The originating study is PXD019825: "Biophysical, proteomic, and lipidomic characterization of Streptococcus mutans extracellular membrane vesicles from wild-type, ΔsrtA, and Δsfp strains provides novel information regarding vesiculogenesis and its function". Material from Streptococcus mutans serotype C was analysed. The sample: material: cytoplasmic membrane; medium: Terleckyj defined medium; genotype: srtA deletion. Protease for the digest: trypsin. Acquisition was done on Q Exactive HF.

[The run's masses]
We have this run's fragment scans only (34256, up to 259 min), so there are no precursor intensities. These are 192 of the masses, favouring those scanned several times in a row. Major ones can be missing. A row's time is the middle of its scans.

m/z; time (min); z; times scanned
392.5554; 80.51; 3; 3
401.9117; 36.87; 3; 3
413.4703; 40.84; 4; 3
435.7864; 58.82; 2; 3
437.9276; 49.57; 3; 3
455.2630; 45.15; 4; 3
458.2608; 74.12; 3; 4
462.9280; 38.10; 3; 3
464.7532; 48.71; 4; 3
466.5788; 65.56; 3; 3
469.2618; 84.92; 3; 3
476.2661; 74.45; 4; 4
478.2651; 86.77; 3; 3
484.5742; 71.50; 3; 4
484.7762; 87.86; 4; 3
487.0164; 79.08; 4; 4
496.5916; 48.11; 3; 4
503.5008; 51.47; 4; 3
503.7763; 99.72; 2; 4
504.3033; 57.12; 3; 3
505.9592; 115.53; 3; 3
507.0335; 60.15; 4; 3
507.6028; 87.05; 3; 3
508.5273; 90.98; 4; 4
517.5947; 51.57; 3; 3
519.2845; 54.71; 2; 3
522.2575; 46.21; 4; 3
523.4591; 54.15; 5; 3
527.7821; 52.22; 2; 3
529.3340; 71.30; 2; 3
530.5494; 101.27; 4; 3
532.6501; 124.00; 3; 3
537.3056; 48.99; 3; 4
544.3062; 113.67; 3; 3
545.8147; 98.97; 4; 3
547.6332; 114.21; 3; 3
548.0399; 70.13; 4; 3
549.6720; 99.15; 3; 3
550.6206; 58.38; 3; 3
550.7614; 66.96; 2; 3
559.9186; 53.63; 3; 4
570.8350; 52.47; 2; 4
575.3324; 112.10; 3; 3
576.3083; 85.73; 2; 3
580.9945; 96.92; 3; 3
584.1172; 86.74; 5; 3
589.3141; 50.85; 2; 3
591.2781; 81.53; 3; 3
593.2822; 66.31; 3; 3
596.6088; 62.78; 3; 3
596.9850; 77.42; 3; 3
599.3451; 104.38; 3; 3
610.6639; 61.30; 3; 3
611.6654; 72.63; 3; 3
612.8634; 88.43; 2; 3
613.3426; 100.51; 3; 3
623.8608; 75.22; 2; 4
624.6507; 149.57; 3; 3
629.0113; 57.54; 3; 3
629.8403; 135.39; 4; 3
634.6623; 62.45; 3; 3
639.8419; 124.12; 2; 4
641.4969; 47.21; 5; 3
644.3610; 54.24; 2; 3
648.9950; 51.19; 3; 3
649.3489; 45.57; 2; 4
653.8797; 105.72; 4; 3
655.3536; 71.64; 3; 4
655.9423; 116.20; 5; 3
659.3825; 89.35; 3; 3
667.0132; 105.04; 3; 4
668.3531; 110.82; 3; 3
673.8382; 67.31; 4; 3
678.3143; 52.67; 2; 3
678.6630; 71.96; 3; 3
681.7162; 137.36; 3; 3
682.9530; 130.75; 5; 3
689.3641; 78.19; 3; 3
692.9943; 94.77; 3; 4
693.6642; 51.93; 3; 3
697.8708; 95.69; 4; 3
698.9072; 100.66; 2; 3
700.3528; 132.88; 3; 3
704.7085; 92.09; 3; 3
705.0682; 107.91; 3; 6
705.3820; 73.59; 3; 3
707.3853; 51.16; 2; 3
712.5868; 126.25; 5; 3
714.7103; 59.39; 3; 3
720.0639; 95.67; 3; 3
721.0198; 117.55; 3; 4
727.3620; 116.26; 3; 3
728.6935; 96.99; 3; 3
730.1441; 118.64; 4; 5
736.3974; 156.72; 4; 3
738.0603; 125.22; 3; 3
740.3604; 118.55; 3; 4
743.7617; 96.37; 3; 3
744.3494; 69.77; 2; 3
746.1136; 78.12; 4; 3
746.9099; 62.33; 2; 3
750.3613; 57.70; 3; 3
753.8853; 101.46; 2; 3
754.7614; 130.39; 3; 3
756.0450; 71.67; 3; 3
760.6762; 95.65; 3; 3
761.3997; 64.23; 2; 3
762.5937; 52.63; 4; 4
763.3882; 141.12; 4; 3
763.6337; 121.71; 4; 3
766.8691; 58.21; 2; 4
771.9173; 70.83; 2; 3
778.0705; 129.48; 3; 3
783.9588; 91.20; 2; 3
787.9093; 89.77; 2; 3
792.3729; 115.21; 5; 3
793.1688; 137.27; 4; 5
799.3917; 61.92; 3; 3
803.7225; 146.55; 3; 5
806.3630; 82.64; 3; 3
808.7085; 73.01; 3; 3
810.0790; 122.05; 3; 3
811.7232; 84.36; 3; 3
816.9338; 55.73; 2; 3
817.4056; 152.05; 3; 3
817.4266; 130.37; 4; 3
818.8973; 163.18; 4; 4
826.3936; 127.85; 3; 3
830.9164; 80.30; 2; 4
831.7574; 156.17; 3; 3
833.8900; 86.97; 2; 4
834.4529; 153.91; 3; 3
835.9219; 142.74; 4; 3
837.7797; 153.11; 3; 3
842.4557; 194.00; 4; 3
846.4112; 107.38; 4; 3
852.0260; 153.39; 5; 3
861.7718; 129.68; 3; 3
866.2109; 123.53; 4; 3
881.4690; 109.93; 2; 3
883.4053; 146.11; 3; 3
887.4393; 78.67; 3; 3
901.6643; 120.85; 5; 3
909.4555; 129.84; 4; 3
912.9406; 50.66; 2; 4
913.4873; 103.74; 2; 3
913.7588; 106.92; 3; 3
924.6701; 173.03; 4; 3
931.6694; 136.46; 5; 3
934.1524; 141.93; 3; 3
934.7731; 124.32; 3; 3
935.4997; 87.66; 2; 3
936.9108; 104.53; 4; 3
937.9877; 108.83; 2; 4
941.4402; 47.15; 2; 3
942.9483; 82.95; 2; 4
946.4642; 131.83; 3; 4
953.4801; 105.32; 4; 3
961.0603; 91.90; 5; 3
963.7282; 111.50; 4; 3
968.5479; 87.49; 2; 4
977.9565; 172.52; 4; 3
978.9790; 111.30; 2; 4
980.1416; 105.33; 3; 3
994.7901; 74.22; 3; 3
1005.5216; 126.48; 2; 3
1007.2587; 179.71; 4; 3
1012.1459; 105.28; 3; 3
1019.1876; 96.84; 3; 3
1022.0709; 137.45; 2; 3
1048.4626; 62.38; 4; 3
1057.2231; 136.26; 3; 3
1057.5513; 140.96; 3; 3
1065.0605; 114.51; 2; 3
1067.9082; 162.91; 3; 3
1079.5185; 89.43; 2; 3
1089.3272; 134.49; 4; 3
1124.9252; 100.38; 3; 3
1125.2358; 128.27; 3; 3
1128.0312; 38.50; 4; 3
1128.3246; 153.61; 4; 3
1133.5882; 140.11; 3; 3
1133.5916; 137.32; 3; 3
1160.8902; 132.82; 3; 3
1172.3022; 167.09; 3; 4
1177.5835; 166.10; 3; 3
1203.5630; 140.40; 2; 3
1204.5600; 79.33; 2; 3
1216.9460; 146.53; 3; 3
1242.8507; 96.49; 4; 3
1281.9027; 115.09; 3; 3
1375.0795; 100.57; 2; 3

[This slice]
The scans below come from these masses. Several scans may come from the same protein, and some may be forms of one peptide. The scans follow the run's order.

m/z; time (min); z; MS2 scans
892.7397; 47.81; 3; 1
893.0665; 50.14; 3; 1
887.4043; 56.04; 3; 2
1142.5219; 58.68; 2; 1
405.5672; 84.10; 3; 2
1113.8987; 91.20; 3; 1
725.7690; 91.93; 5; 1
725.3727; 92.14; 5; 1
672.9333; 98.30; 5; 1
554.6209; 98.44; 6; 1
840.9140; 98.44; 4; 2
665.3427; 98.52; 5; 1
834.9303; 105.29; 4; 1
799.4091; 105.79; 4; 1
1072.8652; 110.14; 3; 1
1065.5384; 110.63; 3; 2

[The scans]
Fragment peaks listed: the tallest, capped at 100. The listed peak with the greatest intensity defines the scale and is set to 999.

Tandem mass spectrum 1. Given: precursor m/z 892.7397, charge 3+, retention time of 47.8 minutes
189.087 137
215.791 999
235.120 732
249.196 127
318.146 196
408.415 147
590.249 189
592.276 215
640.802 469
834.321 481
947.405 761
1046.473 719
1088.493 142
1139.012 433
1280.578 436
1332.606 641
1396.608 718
Labelled peaks:
590.249  y5
834.321  y7
947.405  y8
1046.473  y9
592.276  y10^2
1280.578  y11
640.802  y11^2
189.087  b2
1396.608  b13
318.146  b3-18
235.120  internal-PH
Possible identities:
#1 STFTGADNIAM[Oxidation]RDPHVIEDENGDR - very likely
Source protein: Levansucrase (ftf, P11701)

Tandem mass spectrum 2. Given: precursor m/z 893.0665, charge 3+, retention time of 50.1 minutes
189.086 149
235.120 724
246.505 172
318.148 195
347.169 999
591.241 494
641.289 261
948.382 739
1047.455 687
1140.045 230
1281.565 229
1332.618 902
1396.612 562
Against scan 1, this peptide measures about 0.98 Da heavier. Recurring here: scan 1's b2 and b13. Moved by the same mass: scan 1's y5 to 591.241, y8 to 948.382, y9 to 1047.455.
Labelled peaks:
347.169  y3
591.241  y5
948.382  y8
1047.455  y9
189.086  b2
1281.565  b12
641.289  b12^2
1396.612  b13
318.148  b3-18
1332.618  b13-64
235.120  internal-PH
Possible identities:
#1 STFTGADNIAM[Oxidation]RDPHVIEDEN[Deamidated]GDR - very likely
Source protein: Levansucrase (ftf, P11701)

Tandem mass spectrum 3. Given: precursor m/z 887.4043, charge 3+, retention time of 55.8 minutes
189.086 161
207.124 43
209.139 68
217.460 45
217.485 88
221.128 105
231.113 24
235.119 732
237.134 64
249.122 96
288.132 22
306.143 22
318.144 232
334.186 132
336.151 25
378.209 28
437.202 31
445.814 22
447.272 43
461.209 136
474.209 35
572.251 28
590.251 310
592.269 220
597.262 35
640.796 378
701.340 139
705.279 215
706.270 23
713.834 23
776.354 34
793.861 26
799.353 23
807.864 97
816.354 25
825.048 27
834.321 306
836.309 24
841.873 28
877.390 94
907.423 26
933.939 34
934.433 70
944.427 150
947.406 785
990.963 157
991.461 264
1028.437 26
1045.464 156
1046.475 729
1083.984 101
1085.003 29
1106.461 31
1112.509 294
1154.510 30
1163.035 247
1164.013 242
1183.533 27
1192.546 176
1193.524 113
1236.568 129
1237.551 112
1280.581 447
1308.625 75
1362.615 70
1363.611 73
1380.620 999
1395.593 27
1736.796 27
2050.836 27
Compared with scan 1, this peptide measures about 16.01 Da lighter. Recurring here: scan 1's b2, y5, y7, y8, y9, y10^2, y11 and y11^2. Moved by the same mass: that scan's b13 to 1380.620.
Labelled peaks:
461.209  y4
590.251  y5
705.279  y6
834.321  y7
947.406  y8
474.209  y8^2
1046.475  y9
1183.533  y10
592.269  y10^2
1280.581  y11
640.796  y11^2
776.354  y13^2
841.873  y14^2
877.390  y15^2
933.939  y16^2
990.963  y17^2
1083.984  y19^2
1112.509  y20^2
1163.035  y21^2
1236.568  y22^2
189.086  b2
336.151  b3
437.202  b4
907.423  b9
1380.620  b13
807.864  b15^2
1154.510  y21-17^2
318.144  b3-18
1362.615  b13-18
799.353  b15-17^2
207.124  internal-PH-28
209.139  internal-HV-28
221.128  internal-TF-28
231.113  internal-TF-18
235.119  internal-PH
237.134  internal-HV
249.122  internal-TF
288.132  internal-FTG-18
306.143  internal-FTG
334.186  internal-PHV
447.272  internal-PHVI
934.433  y16^2 iso1
991.461  y17^2 iso1
1363.611  b13-18 iso1
Possible identities:
#1 STFTGADNIAMRDPHVIEDENGDR - near certain
Source protein: Levansucrase (ftf, P11701)

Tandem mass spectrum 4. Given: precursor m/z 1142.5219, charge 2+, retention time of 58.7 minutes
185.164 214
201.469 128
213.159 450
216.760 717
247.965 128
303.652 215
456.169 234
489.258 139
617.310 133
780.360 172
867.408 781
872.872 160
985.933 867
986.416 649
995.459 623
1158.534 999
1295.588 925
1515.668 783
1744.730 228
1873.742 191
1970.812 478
Labelled peaks:
489.258  y3
617.310  y4
867.408  y6
995.459  y7
1158.534  y8
1295.588  y9
1515.668  y11
1744.730  y14
872.872  y14^2
1970.812  y16
985.933  y16^2
213.159  b2
185.164  a2
456.169  internal-PEGGD
Possible identities:
#1 VLTPEGGDGYHYQSYQQWR - near certain
Source protein: Levansucrase (ftf, P11701)

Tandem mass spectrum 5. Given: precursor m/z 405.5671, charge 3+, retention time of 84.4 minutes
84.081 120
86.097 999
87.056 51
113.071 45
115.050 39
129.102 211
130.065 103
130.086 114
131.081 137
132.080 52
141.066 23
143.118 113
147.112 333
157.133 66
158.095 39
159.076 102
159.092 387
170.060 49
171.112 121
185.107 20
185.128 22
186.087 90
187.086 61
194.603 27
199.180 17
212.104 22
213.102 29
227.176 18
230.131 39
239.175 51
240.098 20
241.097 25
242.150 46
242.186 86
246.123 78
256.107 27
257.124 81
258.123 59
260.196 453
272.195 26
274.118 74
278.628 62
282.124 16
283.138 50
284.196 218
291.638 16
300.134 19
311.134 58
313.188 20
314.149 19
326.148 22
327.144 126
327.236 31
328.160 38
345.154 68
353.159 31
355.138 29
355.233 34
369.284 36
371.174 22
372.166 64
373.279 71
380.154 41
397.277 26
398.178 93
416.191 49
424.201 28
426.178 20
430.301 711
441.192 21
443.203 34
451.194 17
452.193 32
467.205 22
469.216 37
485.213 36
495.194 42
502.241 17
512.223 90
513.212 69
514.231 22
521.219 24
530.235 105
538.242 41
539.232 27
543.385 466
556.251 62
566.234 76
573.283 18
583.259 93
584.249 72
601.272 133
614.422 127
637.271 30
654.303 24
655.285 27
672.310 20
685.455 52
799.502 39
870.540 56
Labelled peaks:
147.112  y1
260.196  y2
373.279  y3
430.301  y4
543.385  y5
272.195  y5^2
614.422  y6
685.455  y7
799.502  y8
870.540  y9
159.076  b2
345.154  b3
416.191  b4
530.235  b5
601.272  b6
672.310  b7
129.102  y1-18
130.086  y1-17
242.186  y2-18
141.066  b2-18
327.144  b3-18
398.178  b4-18
512.223  b5-18
513.212  b5-17
583.259  b6-18
584.249  b6-17
654.303  b7-18
655.285  b7-17
131.081  a2
502.241  a5
143.118  internal-IG-28
157.133  internal-AI-28
171.112  internal-IG
185.128  internal-AI
186.087  internal-AN
199.180  internal-IL-28
227.176  internal-IL
242.150  internal-AIG
246.123  internal-SW-28
256.107  internal-SW-18
257.124  internal-ANA
258.123  internal-WA
274.118  internal-SW
284.196  internal-IGI
313.188  internal-AAIG
328.160  internal-ANAA
355.233  internal-AIGI
372.166  internal-WAN
397.277  internal-IGIL
443.203  internal-WANA
84.081  immonium K-17
86.097  immonium L/I
87.056  immonium N
159.092  immonium W
Possible identities:
#1 ASWANAAIGILK - near certain
Source protein: Levansucrase (ftf, P11701)

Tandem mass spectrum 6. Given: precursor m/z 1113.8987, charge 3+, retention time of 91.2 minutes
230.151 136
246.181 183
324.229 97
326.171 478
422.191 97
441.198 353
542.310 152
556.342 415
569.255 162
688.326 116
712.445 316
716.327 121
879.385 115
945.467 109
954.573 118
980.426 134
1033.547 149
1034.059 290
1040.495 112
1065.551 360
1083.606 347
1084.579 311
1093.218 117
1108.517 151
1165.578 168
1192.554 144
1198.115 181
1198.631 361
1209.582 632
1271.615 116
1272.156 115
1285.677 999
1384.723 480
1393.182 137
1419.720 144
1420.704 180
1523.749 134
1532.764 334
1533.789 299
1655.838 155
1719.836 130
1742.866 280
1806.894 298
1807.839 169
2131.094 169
Labelled peaks:
246.181  y2
556.342  y5
712.445  y6
954.573  y8
1083.606  y9
542.310  y9^2
1198.631  y10
1285.677  y11
1384.723  y12
1719.836  y15
1806.894  y16
1065.551  y19^2
230.151  b2
945.467  b8
1108.517  b9
1209.582  b10
1419.720  b12
1192.554  b10-17
324.229  internal-PLL
326.171  internal-PEV
441.198  internal-PEVD
569.255  internal-PEVDQ
716.327  internal-PEVDQF
Possible identities:
#1 KTPEVDQFYTPLLSSTM[Oxidation]VSDELERPNVVK selected as M+1 - near certain
Source protein: Levansucrase (ftf, P11701)

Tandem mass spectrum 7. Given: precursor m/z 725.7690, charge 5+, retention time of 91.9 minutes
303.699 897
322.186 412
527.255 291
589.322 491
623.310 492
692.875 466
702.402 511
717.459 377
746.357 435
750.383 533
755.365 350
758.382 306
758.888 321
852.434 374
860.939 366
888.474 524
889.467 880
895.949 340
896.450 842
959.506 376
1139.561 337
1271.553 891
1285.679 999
Labelled peaks:
1285.679  y11
692.875  y12^2
852.434  y15^2
895.949  y16^2
623.310  b11^2
755.365  b13^2
746.357  b13-18^2
896.450  y16^2 iso1
Possible identities:
#1 GDKKTPEVDQFYTPLLSSTMVSDELERPNVVK selected as M+2 - toss-up
Source protein: Levansucrase (ftf, P11701), if the peptide is right

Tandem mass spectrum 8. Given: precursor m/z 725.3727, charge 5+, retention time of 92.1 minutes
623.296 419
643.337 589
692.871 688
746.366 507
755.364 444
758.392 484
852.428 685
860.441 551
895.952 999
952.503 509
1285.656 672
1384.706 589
Labelled peaks:
1285.656  y11
643.337  y11^2
692.871  y12^2
758.392  y13^2
852.428  y15^2
895.952  y16^2
952.503  y17^2
1384.706  y24^2
755.364  b13^2
860.441  b15^2
746.366  b13-18^2
Possible identities:
#1 GDKKTPEVDQFYTPLLSSTMVSDELERPNVVK - very likely
Source protein: Levansucrase (ftf, P11701)

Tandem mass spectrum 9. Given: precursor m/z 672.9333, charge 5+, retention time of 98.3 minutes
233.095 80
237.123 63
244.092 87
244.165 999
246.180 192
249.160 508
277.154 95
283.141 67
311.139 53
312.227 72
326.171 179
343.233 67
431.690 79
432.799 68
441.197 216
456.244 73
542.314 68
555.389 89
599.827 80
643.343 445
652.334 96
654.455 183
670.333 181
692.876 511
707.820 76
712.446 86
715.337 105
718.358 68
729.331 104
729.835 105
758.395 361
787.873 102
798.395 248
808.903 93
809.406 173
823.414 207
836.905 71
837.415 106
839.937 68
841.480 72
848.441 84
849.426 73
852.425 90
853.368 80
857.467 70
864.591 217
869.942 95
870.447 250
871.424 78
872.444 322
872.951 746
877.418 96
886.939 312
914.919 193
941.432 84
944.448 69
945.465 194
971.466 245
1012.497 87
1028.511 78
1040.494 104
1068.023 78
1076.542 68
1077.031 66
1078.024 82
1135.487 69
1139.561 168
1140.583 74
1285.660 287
Labelled peaks: none made
Possible identities: not identified

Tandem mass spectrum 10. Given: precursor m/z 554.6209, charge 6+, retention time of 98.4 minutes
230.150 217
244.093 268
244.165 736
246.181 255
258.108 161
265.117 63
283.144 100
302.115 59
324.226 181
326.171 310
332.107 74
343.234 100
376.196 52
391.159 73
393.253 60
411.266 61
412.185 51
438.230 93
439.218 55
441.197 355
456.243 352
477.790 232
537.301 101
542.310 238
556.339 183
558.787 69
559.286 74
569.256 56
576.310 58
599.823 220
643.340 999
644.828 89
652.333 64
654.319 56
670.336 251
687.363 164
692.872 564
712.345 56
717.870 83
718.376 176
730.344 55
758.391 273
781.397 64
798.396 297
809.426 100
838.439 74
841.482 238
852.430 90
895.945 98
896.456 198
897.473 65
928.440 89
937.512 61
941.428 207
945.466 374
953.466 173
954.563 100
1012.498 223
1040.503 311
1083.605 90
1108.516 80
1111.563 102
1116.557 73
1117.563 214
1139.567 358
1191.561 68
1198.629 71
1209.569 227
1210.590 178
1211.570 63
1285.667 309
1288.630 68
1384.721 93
Compared with scan 8, this peptide measures about 300.15 Da lighter. The peaks in common include scan 8's y11, y11^2, y12^2, y13^2, y15^2 and y16^2.
Labelled peaks:
246.181  y2
556.339  y5
841.482  y7
954.563  y8
477.790  y8^2
1083.605  y9
542.310  y9^2
1198.629  y10
599.823  y10^2
1285.667  y11
643.340  y11^2
1384.721  y12
692.872  y12^2
758.391  y13^2
852.430  y15^2
895.945  y16^2
230.150  b2
456.243  b4
670.336  b6
798.396  b7
945.466  b8
1108.516  b9
1209.569  b10
438.230  b4-18
439.218  b4-17
537.301  b5-18
652.333  b6-18
928.440  b8-17
1191.561  b10-18
1288.630  b11-18
244.093  internal-DQ
265.117  internal-YT
324.226  internal-PLL
326.171  internal-PEV
332.107  internal-SDE
391.159  internal-DQF
412.185  internal-FYT
441.197  internal-PEVD
569.256  internal-PEVDQ
Possible identities:
#1 KTPEVDQFYTPLLSSTMVSDELERPNVVK - near certain
Source protein: Levansucrase (ftf, P11701)

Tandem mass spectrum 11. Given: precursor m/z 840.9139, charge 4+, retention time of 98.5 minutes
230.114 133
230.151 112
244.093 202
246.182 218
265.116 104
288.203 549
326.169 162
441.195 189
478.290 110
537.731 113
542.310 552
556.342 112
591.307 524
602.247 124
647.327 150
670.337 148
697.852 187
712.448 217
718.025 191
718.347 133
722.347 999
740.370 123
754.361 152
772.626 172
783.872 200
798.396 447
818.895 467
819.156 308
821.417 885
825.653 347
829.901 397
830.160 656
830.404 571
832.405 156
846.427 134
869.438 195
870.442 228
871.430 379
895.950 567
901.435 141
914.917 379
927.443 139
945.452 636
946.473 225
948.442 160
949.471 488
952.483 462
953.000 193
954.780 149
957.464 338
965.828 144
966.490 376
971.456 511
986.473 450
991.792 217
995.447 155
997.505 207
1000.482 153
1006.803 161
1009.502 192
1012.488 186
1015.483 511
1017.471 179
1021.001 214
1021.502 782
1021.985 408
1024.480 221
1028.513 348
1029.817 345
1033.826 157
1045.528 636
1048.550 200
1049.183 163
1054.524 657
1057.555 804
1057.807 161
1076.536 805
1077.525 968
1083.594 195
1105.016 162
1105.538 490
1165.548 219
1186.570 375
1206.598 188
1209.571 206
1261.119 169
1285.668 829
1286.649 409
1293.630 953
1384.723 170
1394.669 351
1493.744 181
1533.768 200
Labelled peaks: none made
Possible identities: not identified

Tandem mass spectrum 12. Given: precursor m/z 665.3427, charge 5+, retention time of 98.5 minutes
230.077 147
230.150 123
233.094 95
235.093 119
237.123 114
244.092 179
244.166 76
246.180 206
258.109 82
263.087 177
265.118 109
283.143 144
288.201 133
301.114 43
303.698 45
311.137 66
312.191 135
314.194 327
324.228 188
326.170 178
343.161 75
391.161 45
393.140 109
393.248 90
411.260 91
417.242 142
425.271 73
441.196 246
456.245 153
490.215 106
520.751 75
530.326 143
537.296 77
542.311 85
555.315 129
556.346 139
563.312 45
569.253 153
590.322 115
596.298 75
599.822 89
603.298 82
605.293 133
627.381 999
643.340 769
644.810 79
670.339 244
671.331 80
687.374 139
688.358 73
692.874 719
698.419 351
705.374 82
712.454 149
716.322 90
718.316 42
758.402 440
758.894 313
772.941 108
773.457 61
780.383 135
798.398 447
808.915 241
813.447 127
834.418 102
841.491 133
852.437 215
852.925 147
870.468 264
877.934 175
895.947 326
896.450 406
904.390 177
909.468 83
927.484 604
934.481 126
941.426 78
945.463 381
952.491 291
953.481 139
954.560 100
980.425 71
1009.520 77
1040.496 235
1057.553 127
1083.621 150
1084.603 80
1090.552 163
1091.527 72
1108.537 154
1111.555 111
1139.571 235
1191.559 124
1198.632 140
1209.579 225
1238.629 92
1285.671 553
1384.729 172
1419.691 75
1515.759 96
The same neutral mass as scan 10, at another charge and at about the same time. Shared peaks include that scan's y10^2, y11, y11^2, y12, y12^2, y13^2, y15^2 and y16^2.
Labelled peaks:
246.180  y2
556.346  y5
712.454  y6
841.491  y7
954.560  y8
1083.621  y9
542.311  y9^2
1198.632  y10
599.822  y10^2
1285.671  y11
643.340  y11^2
1384.729  y12
692.874  y12^2
1515.759  y13
758.402  y13^2
808.915  y14^2
852.437  y15^2
895.947  y16^2
952.491  y17^2
1057.553  y19^2
705.374  y19^3
230.150  b2
456.245  b4
555.315  b5
670.339  b6
798.398  b7
945.463  b8
1108.537  b9
1209.579  b10
605.293  b10^2
1419.691  b12
537.296  b5-18
780.383  b7-18
1191.559  b10-18
596.298  b10-18^2
644.810  b11-18^2
1111.555  b20-18^2
233.094  internal-TM
237.123  internal-YT-28
244.092  internal-DQ
265.118  internal-YT
283.143  internal-FY-28
311.137  internal-FY
312.191  internal-TPL
324.228  internal-PLL
326.170  internal-PEV
343.161  internal-VDQ
391.161  internal-DQF
411.260  internal-PLLS
441.196  internal-PEVD
569.253  internal-PEVDQ
716.322  internal-PEVDQF
896.450  y16^2 iso1
Possible identities:
#1 KTPEVDQFYTPLLSSTMVSDELERPNVVK - near certain
Source protein: Levansucrase (ftf, P11701)

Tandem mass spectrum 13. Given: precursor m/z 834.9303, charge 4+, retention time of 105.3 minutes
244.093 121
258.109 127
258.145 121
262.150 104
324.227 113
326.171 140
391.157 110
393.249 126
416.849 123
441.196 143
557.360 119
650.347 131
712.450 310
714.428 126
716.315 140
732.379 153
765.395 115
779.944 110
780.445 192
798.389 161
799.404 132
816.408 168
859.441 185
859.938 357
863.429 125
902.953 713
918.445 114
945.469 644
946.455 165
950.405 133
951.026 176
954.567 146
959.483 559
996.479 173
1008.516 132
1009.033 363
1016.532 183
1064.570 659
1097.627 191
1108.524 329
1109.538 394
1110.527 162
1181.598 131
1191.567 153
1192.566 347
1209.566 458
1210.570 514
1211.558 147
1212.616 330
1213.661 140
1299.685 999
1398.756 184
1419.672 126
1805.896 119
Labelled peaks:
712.450  y6
954.567  y8
1097.627  y9
1299.685  y11
650.347  y11^2
1398.756  y12
765.395  y13^2
859.441  y15^2
902.953  y16^2
959.483  y17^2
1064.570  y19^2
798.389  b7
945.469  b8
1108.524  b9
1209.566  b10
1191.567  b10-18
1192.566  b10-17
244.093  internal-DQ
324.227  internal-PLL
326.171  internal-PEV
391.157  internal-DQF
441.196  internal-PEVD
859.938  y15^2 iso1
1210.570  b10 iso1
Possible identities:
#1 KTPEVDQFYTPLLSSTMVSDE[Methyl]LERPNVVK - long shot
Source protein: Levansucrase (ftf, P11701), if the peptide is right

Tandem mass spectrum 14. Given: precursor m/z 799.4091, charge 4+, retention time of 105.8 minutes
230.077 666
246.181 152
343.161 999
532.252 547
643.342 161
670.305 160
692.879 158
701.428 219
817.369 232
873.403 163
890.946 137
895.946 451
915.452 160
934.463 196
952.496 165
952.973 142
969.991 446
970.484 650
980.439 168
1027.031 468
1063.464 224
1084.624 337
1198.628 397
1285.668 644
Compared with scan 12, the neutral mass is about 128.07 Da lighter. The peaks in common include scan 12's y2, y10, y11, y11^2, y12^2, y16^2 and y17^2.
Labelled peaks:
246.181  y2
1198.628  y10
1285.668  y11
643.342  y11^2
692.879  y12^2
895.946  y16^2
952.496  y17^2
670.305  b6
817.369  b7
980.439  b8
1063.464  b9-18
343.161  internal-VDQ
Possible identities:
#1 TPEVDQFYTPLLSSTMVSDELERPNVVK - very likely
Source protein: Levansucrase (ftf, P11701)

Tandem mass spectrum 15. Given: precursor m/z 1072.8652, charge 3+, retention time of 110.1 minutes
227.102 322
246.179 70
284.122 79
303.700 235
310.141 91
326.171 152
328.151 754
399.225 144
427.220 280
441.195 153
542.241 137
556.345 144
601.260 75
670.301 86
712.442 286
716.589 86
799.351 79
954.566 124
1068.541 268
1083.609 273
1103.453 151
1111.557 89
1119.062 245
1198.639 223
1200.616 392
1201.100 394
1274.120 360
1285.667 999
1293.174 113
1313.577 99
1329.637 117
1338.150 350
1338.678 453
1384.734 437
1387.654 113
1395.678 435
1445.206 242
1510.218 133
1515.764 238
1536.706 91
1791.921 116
Labelled peaks: none made
Possible identities: no reliable match

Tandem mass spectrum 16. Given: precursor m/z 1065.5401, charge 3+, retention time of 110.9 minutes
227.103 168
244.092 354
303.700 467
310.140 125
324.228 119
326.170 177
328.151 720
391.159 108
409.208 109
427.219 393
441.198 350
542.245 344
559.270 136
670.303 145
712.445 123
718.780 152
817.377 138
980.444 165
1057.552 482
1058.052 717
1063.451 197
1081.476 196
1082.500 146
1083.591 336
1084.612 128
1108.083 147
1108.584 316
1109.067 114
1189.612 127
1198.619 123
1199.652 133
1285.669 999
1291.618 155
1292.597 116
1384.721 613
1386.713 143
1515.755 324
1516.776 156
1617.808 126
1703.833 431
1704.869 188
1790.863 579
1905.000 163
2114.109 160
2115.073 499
Same neutral mass as scan 14, in a different charge state, but 5 min later. Recurring here: that scan's b6, b7, b8, y10 and y11.
Labelled peaks:
712.445  y6
1198.619  y10
1285.669  y11
1384.721  y12
1515.755  y13
1703.833  y15
1790.863  y16
2114.109  y19
1057.552  y19^2
1108.083  y20^2
1189.612  y21^2
328.151  b3
427.219  b4
542.245  b5
670.303  b6
817.377  b7
980.444  b8
1081.476  b9
1291.618  b11
310.140  b3-18
409.208  b4-18
1386.713  b12-18
227.103  internal-PE
244.092  internal-DQ
324.228  internal-PLL
326.170  internal-PEV
391.159  internal-DQF
441.198  internal-PEVD
1058.052  y19^2 iso1
1108.584  y20^2 iso1
Possible identities:
#1 TPEVDQFYTPLLSSTMVSDELERPNVVK - near certain
Source protein: Levansucrase (ftf, P11701)

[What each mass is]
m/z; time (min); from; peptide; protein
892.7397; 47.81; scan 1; STFTGADNIAM[Oxidation]RDPHVIEDENGDR; ftf
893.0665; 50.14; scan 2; STFTGADNIAM[Oxidation]RDPHVIEDEN[Deamidated]GDR; ftf
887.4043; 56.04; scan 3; STFTGADNIAMRDPHVIEDENGDR; ftf
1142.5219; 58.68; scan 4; VLTPEGGDGYHYQSYQQWR; ftf
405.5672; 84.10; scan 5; ASWANAAIGILK; ftf
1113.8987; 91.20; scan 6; KTPEVDQFYTPLLSSTM[Oxidation]VSDELERPNVVK selected as M+1; ftf
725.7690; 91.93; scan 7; GDKKTPEVDQFYTPLLSSTMVSDELERPNVVK selected as M+2 (uncertain); ftf, if the peptide is right
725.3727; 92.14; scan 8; GDKKTPEVDQFYTPLLSSTMVSDELERPNVVK; ftf
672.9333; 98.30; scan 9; unassigned; -
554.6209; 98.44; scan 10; KTPEVDQFYTPLLSSTMVSDELERPNVVK; ftf
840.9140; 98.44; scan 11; unassigned; -
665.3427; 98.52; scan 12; KTPEVDQFYTPLLSSTMVSDELERPNVVK; ftf
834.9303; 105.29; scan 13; KTPEVDQFYTPLLSSTMVSDE[Methyl]LERPNVVK (only a guess); ftf, if the peptide is right
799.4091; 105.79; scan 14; TPEVDQFYTPLLSSTMVSDELERPNVVK; ftf
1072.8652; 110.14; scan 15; unassigned; -
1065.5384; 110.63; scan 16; TPEVDQFYTPLLSSTMVSDELERPNVVK; ftf

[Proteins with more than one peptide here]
- Scans 1, 2, 3, 4, 5, 6, 8, 10, 12, 14 and 16: 6 peptides of Levansucrase (ftf, P11701). These scans cover residues 369-411, 460-471 and 474-505 of its 795 residues. Scans 7 and 13 may belong here too.